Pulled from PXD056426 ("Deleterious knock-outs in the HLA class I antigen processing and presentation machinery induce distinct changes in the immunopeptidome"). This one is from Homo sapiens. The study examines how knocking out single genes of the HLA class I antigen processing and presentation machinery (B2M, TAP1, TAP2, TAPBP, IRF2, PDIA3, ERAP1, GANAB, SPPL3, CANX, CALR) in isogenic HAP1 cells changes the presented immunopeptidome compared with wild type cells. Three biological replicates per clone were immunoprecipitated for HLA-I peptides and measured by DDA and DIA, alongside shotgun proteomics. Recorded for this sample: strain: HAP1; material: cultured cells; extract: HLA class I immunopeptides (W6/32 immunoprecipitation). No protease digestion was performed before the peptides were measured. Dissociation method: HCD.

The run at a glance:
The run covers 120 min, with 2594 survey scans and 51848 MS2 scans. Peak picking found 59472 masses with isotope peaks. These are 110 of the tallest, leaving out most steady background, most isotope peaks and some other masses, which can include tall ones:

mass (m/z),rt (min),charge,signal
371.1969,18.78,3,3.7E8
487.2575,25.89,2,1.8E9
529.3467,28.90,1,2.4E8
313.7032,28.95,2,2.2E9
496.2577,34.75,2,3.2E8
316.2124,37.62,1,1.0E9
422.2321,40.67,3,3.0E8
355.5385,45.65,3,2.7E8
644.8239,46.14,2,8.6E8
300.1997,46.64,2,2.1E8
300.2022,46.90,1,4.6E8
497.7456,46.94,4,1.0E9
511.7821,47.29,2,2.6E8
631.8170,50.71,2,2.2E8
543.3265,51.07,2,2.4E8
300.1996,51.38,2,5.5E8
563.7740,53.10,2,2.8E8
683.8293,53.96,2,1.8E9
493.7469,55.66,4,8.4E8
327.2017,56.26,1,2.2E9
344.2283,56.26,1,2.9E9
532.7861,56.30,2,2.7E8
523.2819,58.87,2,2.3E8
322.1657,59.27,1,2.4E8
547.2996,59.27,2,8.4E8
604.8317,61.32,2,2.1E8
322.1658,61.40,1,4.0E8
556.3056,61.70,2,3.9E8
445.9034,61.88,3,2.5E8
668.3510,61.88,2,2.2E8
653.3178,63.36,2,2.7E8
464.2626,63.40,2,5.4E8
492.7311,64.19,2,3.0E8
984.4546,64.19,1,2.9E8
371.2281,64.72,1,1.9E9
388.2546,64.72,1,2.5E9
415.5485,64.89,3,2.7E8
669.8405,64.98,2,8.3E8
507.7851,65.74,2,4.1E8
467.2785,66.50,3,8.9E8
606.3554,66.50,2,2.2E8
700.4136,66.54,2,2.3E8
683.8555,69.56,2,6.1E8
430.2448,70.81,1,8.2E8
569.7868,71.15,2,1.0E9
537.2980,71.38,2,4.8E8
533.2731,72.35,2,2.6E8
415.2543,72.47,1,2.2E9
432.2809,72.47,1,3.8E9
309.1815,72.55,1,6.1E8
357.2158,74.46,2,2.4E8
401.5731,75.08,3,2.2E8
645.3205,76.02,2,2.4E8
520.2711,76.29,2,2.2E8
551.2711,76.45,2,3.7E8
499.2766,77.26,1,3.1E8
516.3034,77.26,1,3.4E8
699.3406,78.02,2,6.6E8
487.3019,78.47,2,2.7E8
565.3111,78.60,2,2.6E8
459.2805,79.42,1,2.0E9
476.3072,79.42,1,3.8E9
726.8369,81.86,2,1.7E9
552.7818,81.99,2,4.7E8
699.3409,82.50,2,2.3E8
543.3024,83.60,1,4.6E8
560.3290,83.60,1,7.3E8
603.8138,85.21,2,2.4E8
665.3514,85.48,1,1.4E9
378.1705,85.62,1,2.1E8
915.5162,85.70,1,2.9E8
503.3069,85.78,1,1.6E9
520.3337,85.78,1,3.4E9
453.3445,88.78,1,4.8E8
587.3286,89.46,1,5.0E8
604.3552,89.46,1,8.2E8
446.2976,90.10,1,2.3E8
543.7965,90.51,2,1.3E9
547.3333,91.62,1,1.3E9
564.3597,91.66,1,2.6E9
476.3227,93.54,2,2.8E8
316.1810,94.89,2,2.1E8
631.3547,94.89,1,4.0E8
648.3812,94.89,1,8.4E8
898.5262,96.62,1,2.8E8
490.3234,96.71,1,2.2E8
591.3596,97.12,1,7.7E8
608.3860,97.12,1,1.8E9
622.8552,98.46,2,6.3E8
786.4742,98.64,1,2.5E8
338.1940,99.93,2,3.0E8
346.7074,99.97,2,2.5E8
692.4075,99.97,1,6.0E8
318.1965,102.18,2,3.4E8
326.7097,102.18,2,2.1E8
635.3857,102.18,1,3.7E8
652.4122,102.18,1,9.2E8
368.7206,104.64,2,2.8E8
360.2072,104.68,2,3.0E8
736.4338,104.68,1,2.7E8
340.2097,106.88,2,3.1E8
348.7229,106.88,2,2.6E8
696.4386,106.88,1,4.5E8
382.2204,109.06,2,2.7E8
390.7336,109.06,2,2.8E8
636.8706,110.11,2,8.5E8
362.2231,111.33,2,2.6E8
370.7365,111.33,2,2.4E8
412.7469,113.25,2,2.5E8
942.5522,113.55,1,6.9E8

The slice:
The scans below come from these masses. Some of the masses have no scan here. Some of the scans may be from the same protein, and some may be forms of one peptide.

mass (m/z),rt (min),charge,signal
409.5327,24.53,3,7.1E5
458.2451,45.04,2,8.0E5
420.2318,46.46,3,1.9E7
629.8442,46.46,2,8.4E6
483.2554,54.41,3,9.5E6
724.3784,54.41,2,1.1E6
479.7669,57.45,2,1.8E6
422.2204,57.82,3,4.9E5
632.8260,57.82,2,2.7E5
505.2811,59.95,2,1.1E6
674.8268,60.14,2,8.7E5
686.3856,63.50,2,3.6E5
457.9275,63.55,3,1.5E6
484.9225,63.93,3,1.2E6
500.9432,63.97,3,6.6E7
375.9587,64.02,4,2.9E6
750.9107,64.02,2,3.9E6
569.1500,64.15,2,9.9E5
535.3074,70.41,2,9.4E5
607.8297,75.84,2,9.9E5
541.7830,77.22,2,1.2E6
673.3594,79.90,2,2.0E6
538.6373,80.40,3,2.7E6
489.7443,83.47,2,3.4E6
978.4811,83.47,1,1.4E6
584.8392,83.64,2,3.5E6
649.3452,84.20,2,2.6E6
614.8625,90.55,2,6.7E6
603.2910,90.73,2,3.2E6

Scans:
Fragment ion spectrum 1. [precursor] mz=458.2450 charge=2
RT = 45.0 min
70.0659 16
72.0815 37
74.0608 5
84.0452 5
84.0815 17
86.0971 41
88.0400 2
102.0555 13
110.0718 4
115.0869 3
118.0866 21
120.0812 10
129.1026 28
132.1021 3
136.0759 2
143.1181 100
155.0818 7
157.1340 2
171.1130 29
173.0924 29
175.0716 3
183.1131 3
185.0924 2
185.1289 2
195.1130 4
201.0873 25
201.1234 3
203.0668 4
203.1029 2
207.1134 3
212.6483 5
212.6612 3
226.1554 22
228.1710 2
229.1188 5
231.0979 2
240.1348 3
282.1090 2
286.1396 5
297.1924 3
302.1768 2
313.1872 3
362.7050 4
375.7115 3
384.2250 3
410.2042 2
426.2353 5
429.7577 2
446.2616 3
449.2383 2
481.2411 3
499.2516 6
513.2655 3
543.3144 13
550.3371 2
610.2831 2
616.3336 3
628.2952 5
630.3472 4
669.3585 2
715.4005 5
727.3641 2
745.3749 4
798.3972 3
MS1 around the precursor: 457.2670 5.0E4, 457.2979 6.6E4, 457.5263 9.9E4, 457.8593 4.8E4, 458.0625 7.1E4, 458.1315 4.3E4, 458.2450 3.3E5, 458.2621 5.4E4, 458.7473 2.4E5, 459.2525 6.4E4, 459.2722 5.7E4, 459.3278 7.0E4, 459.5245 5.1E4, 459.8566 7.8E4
Peak labels: a2 143.1181 | imm L/I 86.0971 | imm V 72.0815 | AE-CO internal 173.0924 | b2 171.1130 | AE internal 201.0873 | PK internal 226.1554 | y1 118.0866 | imm K-NH3 84.0815 | imm P 70.0659 | imm E 102.0555 | y5 543.3144 | PKAE internal 426.2353 | b3 286.1396 | y2-H2O 229.1188 | imm E-H2O 84.0452 | y7 745.3749 | y6 630.3472 | DS internal 203.0668 | y4 446.2616 | PKA internal 297.1924 | SPK internal 313.1872 | b8 798.3972 | SPKA internal 384.2250 | DS-CO internal 175.0716 | y7-H2O 727.3641 | precursor-H2O++ 449.2383 | imm D 88.0400 | SP internal 185.0924 | b7 669.3585
Putative IDs:
#1 GLDSPKAEV - very high, 99%

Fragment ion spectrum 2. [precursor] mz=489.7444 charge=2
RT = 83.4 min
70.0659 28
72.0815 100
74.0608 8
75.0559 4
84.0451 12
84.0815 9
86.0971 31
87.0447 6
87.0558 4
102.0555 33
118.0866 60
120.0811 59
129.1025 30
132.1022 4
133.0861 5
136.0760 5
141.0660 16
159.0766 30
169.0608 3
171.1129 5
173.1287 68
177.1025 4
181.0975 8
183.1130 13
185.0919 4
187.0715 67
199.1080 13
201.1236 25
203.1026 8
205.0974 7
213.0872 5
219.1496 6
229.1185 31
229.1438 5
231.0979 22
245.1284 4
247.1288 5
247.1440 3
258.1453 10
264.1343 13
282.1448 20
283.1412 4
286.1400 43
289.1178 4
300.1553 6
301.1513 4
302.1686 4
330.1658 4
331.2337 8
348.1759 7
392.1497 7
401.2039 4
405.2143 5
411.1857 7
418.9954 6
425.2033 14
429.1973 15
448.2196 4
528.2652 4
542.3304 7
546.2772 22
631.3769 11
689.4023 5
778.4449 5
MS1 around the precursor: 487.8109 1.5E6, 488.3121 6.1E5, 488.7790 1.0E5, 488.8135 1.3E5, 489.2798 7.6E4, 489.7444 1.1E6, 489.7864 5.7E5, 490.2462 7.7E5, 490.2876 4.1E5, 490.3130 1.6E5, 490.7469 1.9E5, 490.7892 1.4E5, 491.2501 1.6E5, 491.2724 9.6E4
Peak labels: imm V 72.0815 | b2 187.0715 | y1 118.0866 | imm F 120.0811 | b3 286.1400 | imm E 102.0555 | y2-H2O 229.1185 | a2 159.0766 | imm P 70.0659 | TE internal 231.0979 | y5 546.2772 | PTT-H2O internal 282.1448 | PTTE internal 429.1973 | PT internal 199.1080 | imm E-H2O 84.0451 | a3 258.1453 | PT-H2O internal 181.0975 | TT internal 203.1026 | imm T 74.0608 | y3 348.1759 | VF-CO internal 219.1496 | PTT internal 300.1553 | PT-CO internal 171.1129 | y2 247.1288 | TE-H2O internal 213.0872 | y5-H2O 528.2652 | FP internal 245.1284 | TT-H2O internal 185.0919 | y3-H2O 330.1658 | b2-H2O 169.0608 | VF internal 247.1440
Putative IDs:
#1 GEVFPTTEV - very high, 99%

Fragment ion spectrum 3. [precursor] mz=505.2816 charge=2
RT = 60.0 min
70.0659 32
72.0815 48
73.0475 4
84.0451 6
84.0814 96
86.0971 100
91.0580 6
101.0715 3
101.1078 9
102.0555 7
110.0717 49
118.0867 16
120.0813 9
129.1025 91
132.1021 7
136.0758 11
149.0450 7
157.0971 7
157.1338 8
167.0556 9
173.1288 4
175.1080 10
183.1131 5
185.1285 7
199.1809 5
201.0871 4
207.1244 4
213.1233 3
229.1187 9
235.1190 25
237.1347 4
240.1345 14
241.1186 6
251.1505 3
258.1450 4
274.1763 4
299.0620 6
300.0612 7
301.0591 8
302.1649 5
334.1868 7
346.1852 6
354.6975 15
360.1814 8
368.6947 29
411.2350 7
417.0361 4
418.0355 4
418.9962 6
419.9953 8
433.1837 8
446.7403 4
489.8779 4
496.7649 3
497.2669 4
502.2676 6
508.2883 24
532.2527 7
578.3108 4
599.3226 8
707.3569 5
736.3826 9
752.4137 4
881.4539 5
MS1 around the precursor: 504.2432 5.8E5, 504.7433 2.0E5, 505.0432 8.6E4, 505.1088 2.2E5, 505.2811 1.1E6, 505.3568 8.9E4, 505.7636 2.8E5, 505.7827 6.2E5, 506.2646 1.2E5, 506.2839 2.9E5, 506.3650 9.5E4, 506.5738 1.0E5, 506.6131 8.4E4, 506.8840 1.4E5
Peak labels: imm L/I 86.0971 | imm K-NH3 84.0814 | imm H 110.0717 | imm V 72.0815 | imm P 70.0659 | b6++ 368.6947 | PH internal 235.1190 | y5 508.2883 | y1 118.0867 | b2-H2O 240.1345 | y2 175.1080 | b6 736.3826 | a1 101.1078 | b6-NH3++ 360.1814 | b5 599.3226 | imm E 102.0555 | y2-H2O 157.0971 | y4 411.2350 | PHV internal 334.1868 | b4 502.2676 | imm E-H2O 84.0451 | b2-NH3 241.1186 | y8 881.4539 | b2 258.1450 | PH-CO internal 207.1244 | y3 274.1763 | b8++ 446.7403 | precursor-NH3++ isotope 497.2669 | y7 752.4137 | HV internal 237.1347 | precursor-NH3++ 496.7649
Putative IDs:
#1 KEMLPHVGV - very high, 99%

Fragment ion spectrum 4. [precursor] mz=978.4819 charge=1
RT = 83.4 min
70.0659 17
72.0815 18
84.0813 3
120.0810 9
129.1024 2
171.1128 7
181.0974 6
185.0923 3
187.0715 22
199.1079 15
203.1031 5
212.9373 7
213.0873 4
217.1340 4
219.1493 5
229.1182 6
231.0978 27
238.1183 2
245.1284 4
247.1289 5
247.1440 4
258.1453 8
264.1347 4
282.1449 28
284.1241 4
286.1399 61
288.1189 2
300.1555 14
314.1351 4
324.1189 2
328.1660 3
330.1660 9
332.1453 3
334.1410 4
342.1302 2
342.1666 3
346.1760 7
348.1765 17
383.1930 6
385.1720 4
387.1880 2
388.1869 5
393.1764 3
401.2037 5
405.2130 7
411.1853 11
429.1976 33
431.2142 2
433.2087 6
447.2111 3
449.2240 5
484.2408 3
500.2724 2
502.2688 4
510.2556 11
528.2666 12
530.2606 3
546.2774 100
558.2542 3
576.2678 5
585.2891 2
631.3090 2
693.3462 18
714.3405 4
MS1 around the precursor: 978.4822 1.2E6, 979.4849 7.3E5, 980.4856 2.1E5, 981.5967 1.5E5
The same neutral mass as scan 2, at another charge and at about the same time. The peaks in common include scan 2's b2, b3, y2, y3 and y5.
Peak labels: y5 546.2774 | b3 286.1399 | PTTE internal 429.1976 | PTT-H2O internal 282.1449 | TE internal 231.0978 | b2 187.0715 | y6 693.3462 | imm V 72.0815 | y3 348.1765 | imm P 70.0659 | PT internal 199.1079 | PTT internal 300.1555 | y5-H2O 528.2666 | y3-H2O 330.1660 | imm F 120.0810 | a3 258.1453 | a4 405.2130 | PT-CO internal 171.1128 | FPT internal 346.1760 | PT-H2O internal 181.0974 | b4 433.2087 | y2-H2O 229.1182 | y2 247.1289 | y4 449.2240 | VF-CO internal 219.1493 | TT internal 203.1031 | FP internal 245.1284 | a5 502.2688 | TTE-H2O internal 314.1351 | TE-H2O internal 213.0873 | VF internal 247.1440 | b7-H2O 714.3405 | FP-CO internal 217.1340 | b5 530.2606 | TT-H2O internal 185.0923 | FPT-H2O internal 328.1660 | TTE internal 332.1453 | b6 631.3090 | y4-H2O 431.2142
Putative IDs:
#1 GEVFPTTEV - very high, 99%

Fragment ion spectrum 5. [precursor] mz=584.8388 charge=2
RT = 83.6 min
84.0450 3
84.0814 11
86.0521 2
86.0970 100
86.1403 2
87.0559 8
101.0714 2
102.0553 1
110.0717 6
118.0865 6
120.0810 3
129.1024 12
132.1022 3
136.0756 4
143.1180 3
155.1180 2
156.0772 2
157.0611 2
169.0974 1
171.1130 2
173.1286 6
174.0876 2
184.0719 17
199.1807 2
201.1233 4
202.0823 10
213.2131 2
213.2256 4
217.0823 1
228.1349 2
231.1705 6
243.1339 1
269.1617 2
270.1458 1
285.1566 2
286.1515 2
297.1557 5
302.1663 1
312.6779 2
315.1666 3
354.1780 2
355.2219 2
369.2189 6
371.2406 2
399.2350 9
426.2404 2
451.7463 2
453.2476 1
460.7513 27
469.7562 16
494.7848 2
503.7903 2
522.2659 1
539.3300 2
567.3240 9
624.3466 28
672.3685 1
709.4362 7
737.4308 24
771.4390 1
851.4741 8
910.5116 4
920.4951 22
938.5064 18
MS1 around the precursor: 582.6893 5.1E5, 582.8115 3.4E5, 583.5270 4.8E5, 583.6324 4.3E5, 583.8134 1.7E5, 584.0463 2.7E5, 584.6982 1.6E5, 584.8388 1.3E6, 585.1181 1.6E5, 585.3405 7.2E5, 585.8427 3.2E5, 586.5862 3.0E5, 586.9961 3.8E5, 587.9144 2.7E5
Peak labels: imm L/I 86.0970 | b6 624.3466 | b9-H2O++ 460.7513 | b7 737.4308 | b9-H2O 920.4951 | b9 938.5064 | NS-H2O internal 184.0719 | b9++ 469.7562 | NS internal 202.0823 | b3 399.2350 | b5 567.3240 | b8 851.4741 | imm N 87.0559 | a7 709.4362 | y1 118.0865 | SI-CO internal 173.1286 | y2 231.1705 | b7++ 369.2189 | INS-H2O internal 297.1557 | SI internal 201.1233 | a9 910.5116 | imm E-H2O 84.0450 | GI-CO internal 143.1180 | INS internal 315.1666 | b6++ 312.6779 | a3 371.2406 | IN internal 228.1349 | NS-CO internal 174.0876 | GI internal 171.1130 | GIN internal 285.1566 | b2 286.1515 | a5 539.3300 | b8++ 426.2404 | EL internal 243.1339 | PA internal 169.0974 | PAGIN internal 453.2476 | imm E 102.0553
Putative IDs:
#1 RELPAGINSIV - very high, 99%

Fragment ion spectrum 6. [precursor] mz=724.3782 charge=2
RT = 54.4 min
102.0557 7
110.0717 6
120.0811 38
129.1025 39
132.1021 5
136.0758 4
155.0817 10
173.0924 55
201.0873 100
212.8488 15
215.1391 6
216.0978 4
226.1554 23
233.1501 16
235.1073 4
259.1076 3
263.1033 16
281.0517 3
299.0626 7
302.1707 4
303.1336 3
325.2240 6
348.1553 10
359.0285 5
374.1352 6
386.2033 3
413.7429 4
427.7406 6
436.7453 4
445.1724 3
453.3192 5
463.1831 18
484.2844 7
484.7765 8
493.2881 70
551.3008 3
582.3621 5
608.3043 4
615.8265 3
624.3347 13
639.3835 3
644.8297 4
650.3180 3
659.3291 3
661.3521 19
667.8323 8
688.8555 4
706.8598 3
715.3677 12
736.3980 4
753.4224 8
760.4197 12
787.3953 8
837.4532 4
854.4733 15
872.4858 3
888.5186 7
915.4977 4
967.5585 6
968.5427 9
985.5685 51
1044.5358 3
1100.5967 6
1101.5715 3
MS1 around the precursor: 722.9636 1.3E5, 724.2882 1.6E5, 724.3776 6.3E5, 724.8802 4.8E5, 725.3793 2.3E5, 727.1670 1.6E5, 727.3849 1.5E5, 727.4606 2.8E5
Peak labels: b2 201.0873 | y9++ 493.2881 | a2 173.0924 | y9 985.5685 | imm F 120.0811 | PK internal 226.1554 | y6 661.3521 | b4 463.1831 | FD internal 263.1033 | y2 233.1501 | y11++ 624.3347 | precursor-H2O++ 715.3677 | y7 760.4197 | b3 348.1553 | y9-NH3 968.5427 | y9-NH3++ 484.7765 | b7 787.3953 | y9-H2O++ 484.2844 | imm E 102.0557 | y8 888.5186 | y9-H2O 967.5585 | PKV internal 325.2240 | y2-H2O 215.1391 | y10 1100.5967 | PKVKE internal 582.3621 | PKVK internal 453.3192 | y1 132.1021 | FD-CO internal 235.1073 | NT internal 216.0978 | b11++ 608.3043 | y12++ 688.8555 | b8 915.4977 | y4-H2O 386.2033 | b12-NH3++ 650.3180 | b4-H2O 445.1724 | b9 1044.5358 | PKVKEG internal 639.3835 | y11-NH3++ 615.8265
Putative IDs:
#1 AEFDPKVKEGNTL - very high, 99%

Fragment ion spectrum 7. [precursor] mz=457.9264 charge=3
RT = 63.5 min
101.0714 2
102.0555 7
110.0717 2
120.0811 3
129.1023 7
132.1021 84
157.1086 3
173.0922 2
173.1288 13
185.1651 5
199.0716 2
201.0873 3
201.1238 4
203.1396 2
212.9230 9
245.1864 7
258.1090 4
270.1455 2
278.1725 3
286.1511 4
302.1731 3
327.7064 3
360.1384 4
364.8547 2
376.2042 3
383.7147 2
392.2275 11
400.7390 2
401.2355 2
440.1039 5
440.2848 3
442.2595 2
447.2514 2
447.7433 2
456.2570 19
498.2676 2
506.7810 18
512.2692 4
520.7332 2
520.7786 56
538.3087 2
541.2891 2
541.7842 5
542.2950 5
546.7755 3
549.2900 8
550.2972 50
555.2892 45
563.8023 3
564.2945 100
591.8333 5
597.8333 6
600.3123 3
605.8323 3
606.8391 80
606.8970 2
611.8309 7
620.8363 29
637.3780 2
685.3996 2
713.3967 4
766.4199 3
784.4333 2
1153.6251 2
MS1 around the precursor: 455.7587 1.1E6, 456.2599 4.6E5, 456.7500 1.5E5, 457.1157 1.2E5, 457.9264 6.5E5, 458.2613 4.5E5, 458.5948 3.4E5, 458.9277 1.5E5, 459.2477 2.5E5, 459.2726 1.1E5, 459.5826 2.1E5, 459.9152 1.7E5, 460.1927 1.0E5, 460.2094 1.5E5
Peak labels: b9++ 564.2945 | y1 132.1021 | b8++ 520.7786 | b9-H2O++ 555.2892 | b10++ 620.8363 | b7++ 456.2570 | SL-CO internal 173.1288 | b6++ 392.2275 | y2 245.1864 | b10-H2O++ 611.8309 | imm E 102.0555 | SL internal 201.1238 | b8-NH3++ 512.2692 | EQ internal 258.1090 | b2 286.1511 | b5++ 327.7064 | b6-NH3 766.4199 | b4++ 278.1725 | b7-NH3++ 447.7433 | imm Q 101.0714 | b7-H2O++ 447.2514 | b4-NH3 538.3087 | b5-NH3 637.3780 | b6-NH3++ 383.7147
Putative IDs:
#1 RELRVEQESLL - very high, 99%

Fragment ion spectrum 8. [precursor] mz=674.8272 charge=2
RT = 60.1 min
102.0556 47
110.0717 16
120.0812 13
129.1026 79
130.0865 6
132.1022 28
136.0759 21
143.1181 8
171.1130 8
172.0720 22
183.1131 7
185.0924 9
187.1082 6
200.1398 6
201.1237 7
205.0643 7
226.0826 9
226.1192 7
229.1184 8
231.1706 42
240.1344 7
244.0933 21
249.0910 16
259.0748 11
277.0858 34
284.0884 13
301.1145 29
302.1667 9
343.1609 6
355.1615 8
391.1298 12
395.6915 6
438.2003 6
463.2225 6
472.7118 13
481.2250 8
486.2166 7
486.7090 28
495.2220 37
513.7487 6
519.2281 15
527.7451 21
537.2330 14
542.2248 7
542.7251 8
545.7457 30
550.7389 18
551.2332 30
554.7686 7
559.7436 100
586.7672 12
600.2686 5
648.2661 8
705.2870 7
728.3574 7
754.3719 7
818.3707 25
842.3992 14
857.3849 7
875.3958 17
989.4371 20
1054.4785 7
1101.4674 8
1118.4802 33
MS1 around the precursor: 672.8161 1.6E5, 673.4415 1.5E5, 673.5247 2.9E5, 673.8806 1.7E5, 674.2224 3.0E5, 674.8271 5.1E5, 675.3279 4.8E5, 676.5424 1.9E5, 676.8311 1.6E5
Peak labels: b10++ 559.7436 | imm E 102.0556 | y2 231.1706 | b9++ 495.2220 | b2 277.0858 | b10 1118.4802 | b10-NH3++ 551.2332 | GNE internal 301.1145 | y1 132.1022 | b9-NH3++ 486.7090 | b7 818.3707 | GN internal 172.0720 | EN internal 244.0933 | b9 989.4371 | b10-H2O++ 550.7389 | b8 875.3958 | a2 249.0910 | b4 519.2281 | b3 391.1298 | b2-H2O 259.0748 | EN-H2O internal 226.0826 | GL-CO internal 143.1181 | b5 648.2661 | EV internal 229.1184 | GL internal 171.1130 | EV-CO internal 201.1237 | b10-CH4SO 1054.4785 | b8-H2O 857.3849 | b9-H2O++ 486.2166 | b7-CH4SO 754.3719 | b6 705.2870 | b8++ 438.2003 | NEV internal 343.1609 | b11-H2O++ 600.2686
Putative IDs:
#1 M[Oxidation]ENKEGLGNEVL - very high, 99%

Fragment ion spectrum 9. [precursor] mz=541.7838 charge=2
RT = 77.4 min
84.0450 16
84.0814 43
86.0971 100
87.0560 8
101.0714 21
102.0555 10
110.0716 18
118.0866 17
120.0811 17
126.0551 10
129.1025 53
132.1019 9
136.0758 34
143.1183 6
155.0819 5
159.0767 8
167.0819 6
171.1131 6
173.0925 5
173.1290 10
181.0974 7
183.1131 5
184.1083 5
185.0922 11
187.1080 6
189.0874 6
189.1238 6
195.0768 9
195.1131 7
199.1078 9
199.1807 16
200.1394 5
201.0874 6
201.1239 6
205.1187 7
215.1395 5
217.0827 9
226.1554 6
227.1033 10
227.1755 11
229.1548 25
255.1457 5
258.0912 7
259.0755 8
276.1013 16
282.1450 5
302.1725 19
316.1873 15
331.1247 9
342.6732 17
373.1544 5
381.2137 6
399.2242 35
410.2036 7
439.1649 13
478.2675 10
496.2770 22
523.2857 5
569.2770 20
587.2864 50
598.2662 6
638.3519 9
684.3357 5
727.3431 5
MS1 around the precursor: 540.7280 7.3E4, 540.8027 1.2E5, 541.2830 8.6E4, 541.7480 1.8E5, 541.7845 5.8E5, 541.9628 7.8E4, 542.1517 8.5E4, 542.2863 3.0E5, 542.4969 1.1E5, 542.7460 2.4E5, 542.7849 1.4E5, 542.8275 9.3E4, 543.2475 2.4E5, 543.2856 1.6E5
Peak labels: imm L/I 86.0971 | b5 587.2864 | y4 399.2242 | y5 496.2770 | a1 101.0714 | b5-H2O 569.2770 | y3 302.1725 | y1 118.0866 | b2 276.1013 | imm Q-NH3 84.0450 | PS internal 185.0922 | y5-H2O 478.2675 | PT internal 199.1078 | b2-NH3 259.0755 | b2-H2O 258.0912 | PP internal 195.1131 | b4-CH4SO 410.2036 | PT-H2O internal 181.0974 | y2 205.1187 | y4-H2O 381.2137 | PS-H2O internal 167.0819 | PT-CO internal 171.1131 | y2-H2O 187.1080 | b3 373.1544 | b6 684.3357 | TL internal 215.1395 | PPS internal 282.1450 | b5-CH4SO 523.2857
Putative IDs:
#1 QM[Oxidation]PTLPPPSV - very high, 99%

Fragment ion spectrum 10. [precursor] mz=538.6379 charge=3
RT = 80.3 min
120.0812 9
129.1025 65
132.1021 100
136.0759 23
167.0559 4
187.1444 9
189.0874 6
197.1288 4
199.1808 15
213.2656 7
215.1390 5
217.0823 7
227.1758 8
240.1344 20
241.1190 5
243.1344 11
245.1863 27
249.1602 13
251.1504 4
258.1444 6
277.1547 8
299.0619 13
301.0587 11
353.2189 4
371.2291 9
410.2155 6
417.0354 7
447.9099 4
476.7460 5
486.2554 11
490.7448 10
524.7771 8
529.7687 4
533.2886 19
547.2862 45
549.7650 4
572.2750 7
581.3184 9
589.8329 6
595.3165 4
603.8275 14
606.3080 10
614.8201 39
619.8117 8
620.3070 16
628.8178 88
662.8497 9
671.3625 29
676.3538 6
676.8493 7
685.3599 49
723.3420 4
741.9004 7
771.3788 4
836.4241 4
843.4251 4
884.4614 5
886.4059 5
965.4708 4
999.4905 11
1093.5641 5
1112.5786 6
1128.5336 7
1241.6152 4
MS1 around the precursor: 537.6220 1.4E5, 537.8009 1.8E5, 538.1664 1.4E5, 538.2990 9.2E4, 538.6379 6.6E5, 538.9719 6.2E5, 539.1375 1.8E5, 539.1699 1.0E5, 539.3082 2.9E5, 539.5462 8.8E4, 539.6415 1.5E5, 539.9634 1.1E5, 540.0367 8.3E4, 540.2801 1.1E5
Peak labels: y1 132.1021 | b10++ 628.8178 | b11++ 685.3599 | b9++ 547.2862 | y2 245.1863 | imm Y 136.0759 | b2-H2O 240.1344 | b10-NH3++ 620.3070 | LY-CO internal 249.1602 | EI internal 243.1344 | b4 486.2554 | b8++ 490.7448 | b3 371.2291 | y2-H2O 227.1758 | b10-H2O++ 619.8117 | LY internal 277.1547 | b12++ 741.9004 | b11-NH3++ 676.8493 | b11-H2O++ 676.3538 | b2 258.1444 | EI-CO internal 215.1390 | b2-NH3 241.1190 | b9 1093.5641 | HL internal 251.1504 | b7 843.4251 | b3-H2O 353.2189
Putative IDs:
#1 KEIDKNDHLYILL - very high, 99%

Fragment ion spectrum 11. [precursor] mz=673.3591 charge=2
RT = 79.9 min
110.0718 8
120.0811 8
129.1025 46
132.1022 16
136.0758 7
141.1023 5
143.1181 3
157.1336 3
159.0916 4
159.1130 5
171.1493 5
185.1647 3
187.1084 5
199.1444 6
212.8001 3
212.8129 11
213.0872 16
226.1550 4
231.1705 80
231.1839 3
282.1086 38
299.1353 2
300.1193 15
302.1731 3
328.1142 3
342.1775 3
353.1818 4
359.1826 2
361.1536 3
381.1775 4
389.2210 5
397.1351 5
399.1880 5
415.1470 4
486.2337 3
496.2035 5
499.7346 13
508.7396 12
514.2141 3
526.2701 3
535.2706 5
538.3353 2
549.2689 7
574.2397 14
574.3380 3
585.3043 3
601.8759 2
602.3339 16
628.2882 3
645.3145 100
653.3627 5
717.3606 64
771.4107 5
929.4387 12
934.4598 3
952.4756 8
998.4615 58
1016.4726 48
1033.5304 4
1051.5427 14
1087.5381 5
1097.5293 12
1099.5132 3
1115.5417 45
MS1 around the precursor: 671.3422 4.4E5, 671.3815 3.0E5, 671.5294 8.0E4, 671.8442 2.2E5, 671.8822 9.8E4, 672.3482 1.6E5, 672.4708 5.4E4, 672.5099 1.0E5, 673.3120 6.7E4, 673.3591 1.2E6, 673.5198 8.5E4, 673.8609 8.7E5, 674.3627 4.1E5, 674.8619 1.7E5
Peak labels: y2 231.1705 | b6 717.3606 | b9-H2O 998.4615 | b9 1016.4726 | b10 1115.5417 | PDS-H2O internal 282.1086 | b5 602.3339 | y1 132.1022 | DP internal 213.0872 | PDS internal 300.1193 | b10-CH4SO 1051.5427 | b9-H2O++ 499.7346 | b8 929.4387 | b9++ 508.7396 | b10-H2O 1097.5293 | b9-CH4SO 952.4756 | b10-H2O++ 549.2689 | VV internal 199.1444 | b6-CH4SO 653.3627 | b3 389.2210 | SV internal 187.1084 | SV-CO internal 159.1130 | PDSV internal 399.1880 | VV-CO internal 171.1493 | DPDS internal 415.1470 | DPD internal 328.1142 | M[Oxidation]NV internal 361.1536 | b5-NH3 585.3043 | a5 574.3380 | b4-NH3 486.2337 | b5-CH4SO 538.3353 | b6++ 359.1826
Putative IDs:
#1 KLM[Oxidation]NVDPDSVVL - very high, 99%

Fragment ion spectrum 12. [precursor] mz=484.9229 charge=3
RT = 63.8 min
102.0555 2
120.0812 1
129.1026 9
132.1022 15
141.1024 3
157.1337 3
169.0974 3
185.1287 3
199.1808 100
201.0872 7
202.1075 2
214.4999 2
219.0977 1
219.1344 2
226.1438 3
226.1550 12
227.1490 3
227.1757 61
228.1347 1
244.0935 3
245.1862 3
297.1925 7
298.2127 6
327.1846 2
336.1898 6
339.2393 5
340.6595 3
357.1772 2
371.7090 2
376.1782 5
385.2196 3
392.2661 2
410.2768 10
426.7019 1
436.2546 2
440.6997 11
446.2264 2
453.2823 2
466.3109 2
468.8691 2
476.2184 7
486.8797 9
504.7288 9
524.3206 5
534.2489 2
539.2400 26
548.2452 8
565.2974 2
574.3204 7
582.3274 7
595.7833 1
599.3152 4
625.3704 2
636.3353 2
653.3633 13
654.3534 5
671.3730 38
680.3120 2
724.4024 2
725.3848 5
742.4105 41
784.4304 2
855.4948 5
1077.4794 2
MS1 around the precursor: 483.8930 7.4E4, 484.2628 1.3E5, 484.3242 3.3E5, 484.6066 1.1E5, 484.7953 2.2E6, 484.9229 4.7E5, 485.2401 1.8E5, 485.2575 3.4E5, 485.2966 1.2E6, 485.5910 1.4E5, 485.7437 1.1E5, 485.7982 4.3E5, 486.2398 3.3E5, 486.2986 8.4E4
Peak labels: b11-H2O++ 539.2400 | y1 132.1022 | b8++ 440.6997 | b10++ 504.7288 | b11++ 548.2452 | b9++ 476.2184 | b7++ 376.1782 | y2 245.1862 | b6++ 340.6595 | imm E 102.0555 | b6 680.3120 | b11-H2O 1077.4794 | b12-H2O++ 595.7833
Putative IDs:
#1 REAGHEAEAGSLLL - very high, 99%
Probable co-eluting peptide: LLAPKLNEA, charge 2, m/z 484.80; its peaks: y2 219.0977 | b2 227.1757 | b3 298.2127 | y4 446.2264 | y5 574.3204 | y6 671.3730 | y7 742.4105 | y8 855.4948

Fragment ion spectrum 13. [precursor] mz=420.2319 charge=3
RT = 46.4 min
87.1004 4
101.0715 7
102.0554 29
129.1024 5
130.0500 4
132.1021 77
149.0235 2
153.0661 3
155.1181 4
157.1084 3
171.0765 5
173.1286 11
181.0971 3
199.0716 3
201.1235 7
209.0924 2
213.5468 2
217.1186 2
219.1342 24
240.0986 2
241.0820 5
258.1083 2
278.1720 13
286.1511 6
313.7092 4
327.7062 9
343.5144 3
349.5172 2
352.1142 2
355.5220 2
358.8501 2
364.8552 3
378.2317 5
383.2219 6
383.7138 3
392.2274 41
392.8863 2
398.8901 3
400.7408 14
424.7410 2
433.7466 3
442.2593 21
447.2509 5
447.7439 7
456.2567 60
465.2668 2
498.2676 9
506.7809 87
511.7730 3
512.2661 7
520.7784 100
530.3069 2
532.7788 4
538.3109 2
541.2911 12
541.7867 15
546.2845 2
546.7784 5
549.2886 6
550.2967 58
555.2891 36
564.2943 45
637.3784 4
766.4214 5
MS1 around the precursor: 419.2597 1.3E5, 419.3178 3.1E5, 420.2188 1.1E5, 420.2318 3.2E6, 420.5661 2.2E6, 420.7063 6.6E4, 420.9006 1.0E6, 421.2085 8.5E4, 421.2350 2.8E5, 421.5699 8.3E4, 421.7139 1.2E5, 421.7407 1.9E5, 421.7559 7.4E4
Against scan 7, this peptide measures about 113.08 Da lighter. Shared peaks include that scan's b2, b4++, b5++, b6++, b7++, b8++, b9++ and y1.
Peak labels: b8++ 520.7784 | y1 132.1021 | b7++ 456.2567 | b9++ 564.2943 | b6++ 392.2274 | b9-H2O++ 555.2891 | imm E 102.0554 | y2 219.1342 | b4++ 278.1720 | b5++ 327.7062 | b7-NH3++ 447.7439 | b8-NH3++ 512.2661 | y2-H2O 201.1235 | imm Q 101.0715 | b6-H2O++ 383.2219 | b2 286.1511 | b7-H2O++ 447.2509 | b6-NH3 766.4214 | b5-NH3 637.3784 | b6-NH3++ 383.7138 | b8-H2O++ 511.7730 | b4-NH3 538.3109 | EQ-H2O internal 240.0986 | EQ internal 258.1083
Putative IDs:
#1 RELRVEQESL - very high, 99%

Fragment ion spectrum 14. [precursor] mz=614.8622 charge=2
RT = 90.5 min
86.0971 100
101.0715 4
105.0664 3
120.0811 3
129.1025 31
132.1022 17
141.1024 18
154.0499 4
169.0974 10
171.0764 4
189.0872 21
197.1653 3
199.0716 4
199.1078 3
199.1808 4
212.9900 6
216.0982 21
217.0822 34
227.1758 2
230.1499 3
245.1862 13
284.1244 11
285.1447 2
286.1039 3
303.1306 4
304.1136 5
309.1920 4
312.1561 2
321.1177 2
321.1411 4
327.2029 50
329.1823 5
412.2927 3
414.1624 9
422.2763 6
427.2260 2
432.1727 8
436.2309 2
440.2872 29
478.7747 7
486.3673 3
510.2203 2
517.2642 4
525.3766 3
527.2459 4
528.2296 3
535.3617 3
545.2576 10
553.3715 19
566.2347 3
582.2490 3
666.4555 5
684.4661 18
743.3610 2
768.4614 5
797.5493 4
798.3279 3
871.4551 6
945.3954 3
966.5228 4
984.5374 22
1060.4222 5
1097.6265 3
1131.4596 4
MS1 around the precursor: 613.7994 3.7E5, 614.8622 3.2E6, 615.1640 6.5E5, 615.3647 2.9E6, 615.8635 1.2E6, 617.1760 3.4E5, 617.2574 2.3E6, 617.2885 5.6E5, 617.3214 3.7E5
Peak labels: imm L/I 86.0971 | PTK internal 327.2029 | b2 217.0822 | LPTK internal 440.2872 | b9 984.5374 | SQ internal 216.0982 | a2 189.0872 | PTKII internal 553.3715 | y6 684.4661 | y1 132.1022 | y2 245.1862 | b5 545.2576 | b4-H2O 414.1624 | b4 432.1727 | b8 871.4551 | SQL internal 329.1823 | y6-H2O 666.4555 | b3 304.1136 | y7 797.5493 | b9-H2O 966.5228 | imm Q 101.0715 | b2-H2O 199.0716 | PTK-H2O internal 309.1920 | a5 517.2642 | b5-H2O 527.2459 | PT internal 199.1078 | TK internal 230.1499 | b3-H2O 286.1039 | y4 486.3673 | b5-NH3 528.2296 | b10 1097.6265 | b7 743.3610 | b8++ 436.2309 | y2-H2O 227.1758 | b8-H2O++ 427.2260
Putative IDs:
#1 SESQLPTKIIL - very high, 99%

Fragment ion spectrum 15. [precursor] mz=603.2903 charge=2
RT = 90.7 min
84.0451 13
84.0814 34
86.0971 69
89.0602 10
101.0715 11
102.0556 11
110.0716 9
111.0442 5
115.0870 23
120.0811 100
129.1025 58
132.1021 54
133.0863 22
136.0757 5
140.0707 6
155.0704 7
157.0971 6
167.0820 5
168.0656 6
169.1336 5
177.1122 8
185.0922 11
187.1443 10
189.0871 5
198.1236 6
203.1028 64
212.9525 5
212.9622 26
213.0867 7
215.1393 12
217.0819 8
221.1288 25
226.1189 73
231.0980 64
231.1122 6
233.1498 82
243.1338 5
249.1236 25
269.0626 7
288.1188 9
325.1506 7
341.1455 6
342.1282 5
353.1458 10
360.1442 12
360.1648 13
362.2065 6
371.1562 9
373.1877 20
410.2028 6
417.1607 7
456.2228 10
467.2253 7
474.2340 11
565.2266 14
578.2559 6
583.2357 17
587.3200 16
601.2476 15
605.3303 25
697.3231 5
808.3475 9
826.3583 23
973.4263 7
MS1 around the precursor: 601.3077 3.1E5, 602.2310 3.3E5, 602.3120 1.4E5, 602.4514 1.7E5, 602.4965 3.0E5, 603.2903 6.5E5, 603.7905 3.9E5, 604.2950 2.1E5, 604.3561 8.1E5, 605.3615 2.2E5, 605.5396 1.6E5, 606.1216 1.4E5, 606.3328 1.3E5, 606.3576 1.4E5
Peak labels: imm F 120.0811 | y2 233.1498 | PQ internal 226.1189 | imm L/I 86.0971 | b2 231.0980 | a2 203.1028 | y1 132.1021 | FT internal 249.1236 | FT-CO internal 221.1288 | y5 605.3303 | b8 826.3583 | PQF internal 373.1877 | b6-H2O 583.2357 | y5-H2O 587.3200 | b6 601.2476 | imm E-H2O 84.0451 | y2-H2O 215.1393 | b3 360.1442 | PQFT internal 474.2340 | PS internal 185.0922 | imm E 102.0556 | imm Q 101.0715 | b8-H2O 808.3475 | EGPS internal 371.1562 | b9 973.4263 | b4 417.1607 | b2-H2O 213.0867 | FT-H2O internal 231.1122 | PS-CO internal 157.0971 | y3-H2O 362.2065 | PSPQ internal 410.2028 | PQ-CO internal 198.1236 | b3-H2O 342.1282 | PS-H2O internal 167.0820
Putative IDs:
#1 TEEGPSPQFTL - very high, 99%

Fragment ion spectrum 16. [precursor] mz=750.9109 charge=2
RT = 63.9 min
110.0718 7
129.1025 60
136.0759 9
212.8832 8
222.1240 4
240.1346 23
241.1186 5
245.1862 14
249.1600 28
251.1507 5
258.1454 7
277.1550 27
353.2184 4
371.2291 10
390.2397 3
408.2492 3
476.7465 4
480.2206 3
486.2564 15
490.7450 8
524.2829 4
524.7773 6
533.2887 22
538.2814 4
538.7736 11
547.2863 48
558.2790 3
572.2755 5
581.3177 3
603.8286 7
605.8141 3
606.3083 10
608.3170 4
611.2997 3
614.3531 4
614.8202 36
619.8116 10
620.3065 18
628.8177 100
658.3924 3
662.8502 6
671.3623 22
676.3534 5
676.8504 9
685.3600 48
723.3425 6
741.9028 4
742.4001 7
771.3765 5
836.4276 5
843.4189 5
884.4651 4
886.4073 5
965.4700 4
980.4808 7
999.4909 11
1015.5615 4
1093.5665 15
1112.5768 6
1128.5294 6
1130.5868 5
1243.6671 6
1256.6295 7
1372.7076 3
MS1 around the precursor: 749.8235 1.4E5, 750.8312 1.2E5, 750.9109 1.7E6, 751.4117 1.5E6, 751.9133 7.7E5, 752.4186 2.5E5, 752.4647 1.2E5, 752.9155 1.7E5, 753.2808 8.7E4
Compared with scan 10, this peptide measures about 113.08 Da lighter. Shared peaks include scan 10's b4, b7, b8++, b9, b9++, b10++, b11++ and y2.
Peak labels: b10++ 628.8177 | b9++ 547.2863 | b11++ 685.3600 | LY-CO internal 249.1600 | LY internal 277.1550 | b2-H2O 240.1346 | b10-NH3++ 620.3065 | b9 1093.5665 | b4 486.2564 | y2 245.1862 | b9-NH3++ 538.7736 | b3 371.2291 | b10-H2O++ 619.8116 | imm Y 136.0759 | b11-NH3++ 676.8504 | b8++ 490.7450 | imm H 110.0718 | b2 258.1454 | b8 980.4808 | b10 1256.6295 | precursor-NH3++ 742.4001 | y9-H2O 1112.5768 | y10 1243.6671 | b2-NH3 241.1186 | y9 1130.5868 | b7 843.4189 | b11-H2O++ 676.3534 | HL internal 251.1507 | b9-H2O++ 538.2814 | precursor-H2O++ 741.9028 | y8 1015.5615 | b5 614.3531 | b3-H2O 353.2184 | y5 658.3924 | y3 408.2492 | y11 1372.7076 | y3-H2O 390.2397 | NDHL internal 480.2206
Putative IDs:
#1 KEIDKNDHLYIL - very high, 99%

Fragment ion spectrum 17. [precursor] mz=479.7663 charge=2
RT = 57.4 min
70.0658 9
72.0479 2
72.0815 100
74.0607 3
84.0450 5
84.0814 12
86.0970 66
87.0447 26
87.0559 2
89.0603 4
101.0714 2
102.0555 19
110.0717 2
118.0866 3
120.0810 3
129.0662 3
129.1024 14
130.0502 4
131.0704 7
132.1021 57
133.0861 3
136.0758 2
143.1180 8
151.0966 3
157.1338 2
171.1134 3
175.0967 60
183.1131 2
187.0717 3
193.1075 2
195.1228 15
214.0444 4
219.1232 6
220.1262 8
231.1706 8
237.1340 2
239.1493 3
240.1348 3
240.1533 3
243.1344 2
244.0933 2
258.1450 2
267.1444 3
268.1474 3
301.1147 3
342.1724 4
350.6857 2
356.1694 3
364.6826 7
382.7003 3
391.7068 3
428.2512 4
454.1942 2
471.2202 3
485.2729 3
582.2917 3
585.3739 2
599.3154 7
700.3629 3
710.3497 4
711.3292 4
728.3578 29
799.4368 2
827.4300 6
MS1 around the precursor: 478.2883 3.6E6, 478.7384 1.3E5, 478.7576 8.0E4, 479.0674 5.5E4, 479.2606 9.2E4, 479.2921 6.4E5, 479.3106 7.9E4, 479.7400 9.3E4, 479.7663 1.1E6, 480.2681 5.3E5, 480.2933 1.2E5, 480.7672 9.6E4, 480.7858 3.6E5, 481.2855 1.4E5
Relative to scan 8, the neutral mass is about 390.12 Da lighter. Shared peaks include scan 8's y1 and y2. Shifted by that mass: that scan's b5 to 258.1450 (b2 here), b7 to 428.2512 (b4 here), b8 to 485.2729 (b5 here), b9 to 599.3154 (b6 here), b10 to 728.3578 (b7 here).
Peak labels: imm V 72.0815 | imm L/I 86.0970 | y1 132.1021 | b7 728.3578 | imm E 102.0555 | imm K-NH3 84.0814 | GL-CO internal 143.1180 | y2 231.1706 | b6 599.3154 | b7++ 364.6826 | b8 827.4300 | imm E-H2O 84.0450 | b7-NH3 711.3292 | b4 428.2512 | b7-H2O 710.3497 | b5 485.2729 | b2-H2O 240.1348 | b6-NH3 582.2917 | b7-NH3++ 356.1694 | GL internal 171.1134 | a7 700.3629 | EG internal 187.0717 | GNE internal 301.1147 | NE internal 244.0933 | b2 258.1450 | imm N 87.0559 | a8 799.4368
Putative IDs:
#1 KEGLGNEVL - very high, 99%

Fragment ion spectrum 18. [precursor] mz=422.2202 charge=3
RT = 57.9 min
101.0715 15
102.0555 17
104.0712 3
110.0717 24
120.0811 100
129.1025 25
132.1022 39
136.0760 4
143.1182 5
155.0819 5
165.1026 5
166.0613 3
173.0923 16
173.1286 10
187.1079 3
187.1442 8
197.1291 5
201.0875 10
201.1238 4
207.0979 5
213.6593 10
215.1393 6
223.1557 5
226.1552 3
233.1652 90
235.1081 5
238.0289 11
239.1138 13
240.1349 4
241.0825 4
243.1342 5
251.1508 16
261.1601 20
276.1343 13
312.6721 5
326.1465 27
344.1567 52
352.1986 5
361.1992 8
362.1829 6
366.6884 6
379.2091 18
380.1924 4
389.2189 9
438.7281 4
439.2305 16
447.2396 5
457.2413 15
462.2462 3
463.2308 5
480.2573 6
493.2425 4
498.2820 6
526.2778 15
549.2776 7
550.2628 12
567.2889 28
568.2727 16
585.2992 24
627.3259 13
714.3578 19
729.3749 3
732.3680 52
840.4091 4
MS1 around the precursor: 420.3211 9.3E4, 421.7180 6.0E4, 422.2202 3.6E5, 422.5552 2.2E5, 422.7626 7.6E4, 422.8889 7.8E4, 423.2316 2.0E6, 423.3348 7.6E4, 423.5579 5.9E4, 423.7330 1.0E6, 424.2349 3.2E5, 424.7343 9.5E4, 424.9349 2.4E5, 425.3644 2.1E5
Peak labels: imm F 120.0811 | y6-H2O 732.3680 | y1 132.1022 | imm E 102.0555 | imm Q 101.0715 | y2-H2O 243.1342 | b7++ 438.7281 | b2-H2O 240.1349 | b6 729.3749
Putative IDs:
#1 KEEKVDFQEL - high, 90%

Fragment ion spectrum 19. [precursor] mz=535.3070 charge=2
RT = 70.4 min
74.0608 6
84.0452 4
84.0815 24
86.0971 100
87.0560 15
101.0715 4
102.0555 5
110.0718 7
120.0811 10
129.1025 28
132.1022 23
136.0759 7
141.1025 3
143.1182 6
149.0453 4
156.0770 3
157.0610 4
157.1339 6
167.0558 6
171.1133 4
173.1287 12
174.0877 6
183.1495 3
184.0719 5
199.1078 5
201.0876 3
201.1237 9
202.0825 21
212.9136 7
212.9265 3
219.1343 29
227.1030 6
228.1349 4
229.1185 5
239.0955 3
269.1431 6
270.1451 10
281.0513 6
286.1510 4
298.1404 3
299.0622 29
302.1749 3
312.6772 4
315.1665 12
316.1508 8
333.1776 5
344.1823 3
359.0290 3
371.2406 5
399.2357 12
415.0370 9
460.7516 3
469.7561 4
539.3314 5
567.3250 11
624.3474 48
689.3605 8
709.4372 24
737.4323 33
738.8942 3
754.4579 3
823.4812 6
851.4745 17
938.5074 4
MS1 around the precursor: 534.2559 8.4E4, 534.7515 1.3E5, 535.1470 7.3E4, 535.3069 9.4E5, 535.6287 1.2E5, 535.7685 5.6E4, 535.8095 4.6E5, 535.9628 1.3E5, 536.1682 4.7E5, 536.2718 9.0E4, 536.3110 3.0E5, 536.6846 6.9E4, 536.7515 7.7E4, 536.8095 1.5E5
Relative to scan 5, this peptide measures about 99.06 Da lighter. Shared peaks include scan 5's b3, b5, b6, b6++, b7, b8, b9 and b9++. Shifted by that mass: scan 5's y2 to 132.1022 (y1 here).
Peak labels: imm L/I 86.0971 | b6 624.3474 | b7 737.4323 | y2 219.1343 | a7 709.4372 | y1 132.1022 | NS internal 202.0825 | b8 851.4745 | imm N 87.0560 | b3 399.2357 | y3-H2O 315.1665 | b5 567.3250 | y2-H2O 201.1237 | y3-NH3 316.1508 | GI-CO internal 143.1182 | a8 823.4812 | NS-CO internal 174.0877 | NS-H2O internal 184.0719 | a3 371.2406 | a5 539.3314 | imm E 102.0555 | y3 333.1776 | b6++ 312.6772 | GI internal 171.1133 | IN internal 228.1349 | b2 286.1510 | b9 938.5074 | imm E-H2O 84.0452 | b9++ 469.7561 | b9-H2O++ 460.7516
Putative IDs:
#1 RELPAGINSI - very high, 99%

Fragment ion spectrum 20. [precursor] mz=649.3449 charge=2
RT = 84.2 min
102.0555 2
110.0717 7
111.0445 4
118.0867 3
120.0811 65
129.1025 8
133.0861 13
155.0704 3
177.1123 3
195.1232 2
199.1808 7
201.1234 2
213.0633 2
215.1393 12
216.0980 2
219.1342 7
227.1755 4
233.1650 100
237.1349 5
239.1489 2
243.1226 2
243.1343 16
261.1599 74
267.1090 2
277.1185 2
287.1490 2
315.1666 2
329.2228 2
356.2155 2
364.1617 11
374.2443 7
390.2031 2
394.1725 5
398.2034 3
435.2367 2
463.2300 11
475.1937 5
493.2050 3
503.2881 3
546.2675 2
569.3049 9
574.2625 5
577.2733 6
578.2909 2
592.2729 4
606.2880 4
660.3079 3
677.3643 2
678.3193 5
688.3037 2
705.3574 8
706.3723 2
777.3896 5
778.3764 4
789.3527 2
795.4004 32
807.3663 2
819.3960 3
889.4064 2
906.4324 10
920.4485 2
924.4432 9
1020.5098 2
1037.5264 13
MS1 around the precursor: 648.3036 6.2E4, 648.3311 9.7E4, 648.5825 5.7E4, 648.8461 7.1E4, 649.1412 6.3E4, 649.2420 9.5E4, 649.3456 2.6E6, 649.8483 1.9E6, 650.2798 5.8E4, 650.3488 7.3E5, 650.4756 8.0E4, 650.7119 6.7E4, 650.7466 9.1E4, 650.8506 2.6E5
Peak labels: a2 233.1650 | b2 261.1599 | imm F 120.0811 | y7 795.4004 | IE internal 243.1343 | y9 1037.5264 | IE-CO internal 215.1393 | PEHV internal 463.2300 | PEH internal 364.1617 | y8-H2O 906.4324 | y5 569.3049 | y8 924.4432 | imm H 110.0717 | LI-CO internal 199.1808 | y2 219.1342 | b3 374.2443 | PEHVN internal 577.2733 | PEHVNT internal 678.3193 | y7-H2O 777.3896 | HV internal 237.1349 | LI internal 227.1755 | y7-NH3 778.3764 | y1 118.0867 | y7++ 398.2034 | EPEH internal 493.2050 | b4 503.2881 | y9-NH3 1020.5098 | NT internal 216.0980 | y3-H2O 315.1666 | LIE internal 356.2155 | y2-H2O 201.1234 | EH internal 267.1090 | imm E 102.0555
Putative IDs:
#1 FLIEPEHVNTV - very high, 99%

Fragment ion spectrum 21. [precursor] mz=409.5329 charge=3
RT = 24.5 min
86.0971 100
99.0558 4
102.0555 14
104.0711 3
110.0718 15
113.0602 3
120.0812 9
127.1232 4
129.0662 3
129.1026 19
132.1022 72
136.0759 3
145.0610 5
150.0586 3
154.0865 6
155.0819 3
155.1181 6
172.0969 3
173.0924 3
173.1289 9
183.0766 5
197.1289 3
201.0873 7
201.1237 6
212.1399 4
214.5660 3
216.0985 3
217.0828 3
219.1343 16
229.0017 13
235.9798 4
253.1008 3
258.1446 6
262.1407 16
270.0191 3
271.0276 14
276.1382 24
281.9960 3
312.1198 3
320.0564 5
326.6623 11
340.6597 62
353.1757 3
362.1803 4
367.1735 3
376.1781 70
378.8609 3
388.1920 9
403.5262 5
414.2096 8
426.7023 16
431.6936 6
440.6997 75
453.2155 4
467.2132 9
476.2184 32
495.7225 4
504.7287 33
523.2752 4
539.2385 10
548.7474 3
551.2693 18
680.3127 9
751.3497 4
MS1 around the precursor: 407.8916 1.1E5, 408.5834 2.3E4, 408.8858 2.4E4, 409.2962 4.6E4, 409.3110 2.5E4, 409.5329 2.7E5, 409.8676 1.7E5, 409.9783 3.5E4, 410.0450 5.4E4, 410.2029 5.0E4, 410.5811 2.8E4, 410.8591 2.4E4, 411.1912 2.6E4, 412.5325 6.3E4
Relative to scan 12, this peptide measures about 226.17 Da lighter. Shared peaks include scan 12's b6, b6++, b7++, b8++, b9++, b10++ and y1.
Peak labels: imm L/I 86.0971 | b8++ 440.6997 | y1 132.1022 | b7++ 376.1781 | b6++ 340.6597 | b10++ 504.7287 | b9++ 476.2184 | b5++ 276.1382 | b5 551.2693 | y2 219.1343 | imm H 110.0718 | imm E 102.0555 | b11-H2O++ 539.2385 | b6 680.3127 | b9-H2O++ 467.2132 | b4 414.2096 | EA internal 201.0873 | y2-H2O 201.1237 | b8-H2O++ 431.6936 | y3-H2O 258.1446 | precursor-H2O+++ 403.5262 | EA-H2O internal 183.0766 | GS internal 145.0610 | b10-H2O++ 495.7225 | a5 523.2752 | b7 751.3497 | b7-H2O++ 367.1735 | AGS internal 216.0985 | EA-CO internal 173.0924 | AG internal 129.0662
Putative IDs:
#1 REAGHEAEAGSL - very high, 99%

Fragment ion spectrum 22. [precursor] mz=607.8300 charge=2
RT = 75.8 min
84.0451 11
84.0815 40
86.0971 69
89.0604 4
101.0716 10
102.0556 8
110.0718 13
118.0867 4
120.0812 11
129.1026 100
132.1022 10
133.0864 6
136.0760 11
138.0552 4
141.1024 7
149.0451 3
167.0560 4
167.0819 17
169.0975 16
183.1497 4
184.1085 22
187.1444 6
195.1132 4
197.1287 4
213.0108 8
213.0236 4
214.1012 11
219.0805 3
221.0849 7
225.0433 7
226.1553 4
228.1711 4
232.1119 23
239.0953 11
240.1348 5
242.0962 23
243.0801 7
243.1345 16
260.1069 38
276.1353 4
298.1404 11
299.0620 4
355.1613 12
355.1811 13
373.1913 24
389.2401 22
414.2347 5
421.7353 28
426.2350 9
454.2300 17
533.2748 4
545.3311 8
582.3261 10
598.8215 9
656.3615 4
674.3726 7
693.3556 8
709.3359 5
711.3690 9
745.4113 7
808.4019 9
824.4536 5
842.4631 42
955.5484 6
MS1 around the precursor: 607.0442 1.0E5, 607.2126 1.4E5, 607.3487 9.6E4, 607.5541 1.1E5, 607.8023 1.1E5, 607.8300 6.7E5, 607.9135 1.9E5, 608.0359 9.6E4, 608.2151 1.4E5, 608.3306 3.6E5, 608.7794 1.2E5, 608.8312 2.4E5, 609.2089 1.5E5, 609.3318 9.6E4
Peak labels: imm L/I 86.0971 | y8 842.4631 | imm K-NH3 84.0815 | b2 260.1069 | y8++ 421.7353 | b3 373.1913 | a2 232.1119 | b2-H2O 242.0962 | y3 389.2401 | PAEGV internal 454.2300 | y2-H2O 243.1345 | PA internal 169.0975 | b3-H2O 355.1811 | PAEG internal 355.1613 | imm E-H2O 84.0451 | PAE internal 298.1404 | a1 101.0716 | PAEGVK internal 582.3261 | y1 132.1022 | b8-H2O 808.4019 | precursor-H2O++ 598.8215 | imm E 102.0556 | y5 545.3311 | b2-NH3 243.0801 | y7 745.4113 | PA-CO internal 141.1024 | y6 674.3726 | y9 955.5484 | y8-H2O 824.4536 | b7-H2O 709.3359 | EGVK internal 414.2347 | b10-H2O++ 533.2748 | y6-H2O 656.3615 | VK internal 228.1711
Putative IDs:
#1 QMLPAEGVKEL - very high, 99%

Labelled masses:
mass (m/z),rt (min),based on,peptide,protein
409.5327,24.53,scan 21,REAGHEAEAGSL,NBAS
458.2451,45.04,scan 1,GLDSPKAEV,RNF130
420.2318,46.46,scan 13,RELRVEQESL,ATXN10
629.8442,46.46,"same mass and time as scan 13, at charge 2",RELRVEQESL,ATXN10
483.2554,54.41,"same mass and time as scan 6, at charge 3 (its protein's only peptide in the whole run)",AEFDPKVKEGNTL,HLX (rests on one peptide)
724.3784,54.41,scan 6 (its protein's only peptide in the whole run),AEFDPKVKEGNTL,HLX (rests on one peptide)
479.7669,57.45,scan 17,KEGLGNEVL,NBAS
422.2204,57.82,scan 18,KEEKVDFQEL,CABIN1
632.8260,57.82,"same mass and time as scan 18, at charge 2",KEEKVDFQEL,CABIN1
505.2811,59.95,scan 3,KEMLPHVGV,POLR2B
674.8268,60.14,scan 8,M[Oxidation]ENKEGLGNEVL,NBAS
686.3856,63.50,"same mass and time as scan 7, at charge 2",RELRVEQESLL,ATXN10
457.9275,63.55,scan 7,RELRVEQESLL,ATXN10
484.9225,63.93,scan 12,REAGHEAEAGSLLL,NBAS
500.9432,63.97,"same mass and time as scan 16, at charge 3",KEIDKNDHLYIL,MAGED2
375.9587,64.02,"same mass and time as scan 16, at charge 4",KEIDKNDHLYIL,MAGED2
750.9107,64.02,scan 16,KEIDKNDHLYIL,MAGED2
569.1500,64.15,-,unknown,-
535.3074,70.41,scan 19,RELPAGINSI,POLR2B
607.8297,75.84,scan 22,QMLPAEGVKEL,NBAS
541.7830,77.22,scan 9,QM[Oxidation]PTLPPPSV,SMARCA4
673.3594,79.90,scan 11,KLM[Oxidation]NVDPDSVVL,GADD45B
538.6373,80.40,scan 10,KEIDKNDHLYILL,MAGED2
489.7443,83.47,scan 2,GEVFPTTEV,NBAS
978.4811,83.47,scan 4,GEVFPTTEV,NBAS
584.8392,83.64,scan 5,RELPAGINSIV,POLR2B
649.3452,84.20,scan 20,FLIEPEHVNTV,VCPIP1
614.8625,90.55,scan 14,SESQLPTKIIL,VCPIP1
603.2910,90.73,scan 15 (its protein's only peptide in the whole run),TEEGPSPQFTL,PDCD2L (rests on one peptide)

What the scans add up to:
- Scans 2, 4, 8, 12, 17, 21 and 22: 6 peptides of NBAS subunit of NRZ tethering complex (NBAS, A2RRP1). These scans cover residues 1520-1528, 2210-2221, 2232-2242 and 2335-2348 of its 2371 residues.
- Scans 3, 5 and 19: 3 peptides of DNA-directed RNA polymerase II subunit RPB2 (POLR2B, P30876). These scans cover residues 345-353 and 770-780 of its 1174 residues.
- Scans 7 and 13: 2 peptides of Ataxin-10 (ATXN10, Q9UBB4). These scans cover residues 119-129 of its 475 residues.
- Scans 10 and 16: 2 peptides of Melanoma-associated antigen D2 (MAGED2, Q9UNF1). These scans cover residues 337-349 of its 606 residues.
- Scans 14 and 20: 2 peptides of Deubiquitinating protein VCPIP1 (VCPIP1, Q96JH7). These scans cover residues 168-178 and 684-694 of its 1222 residues.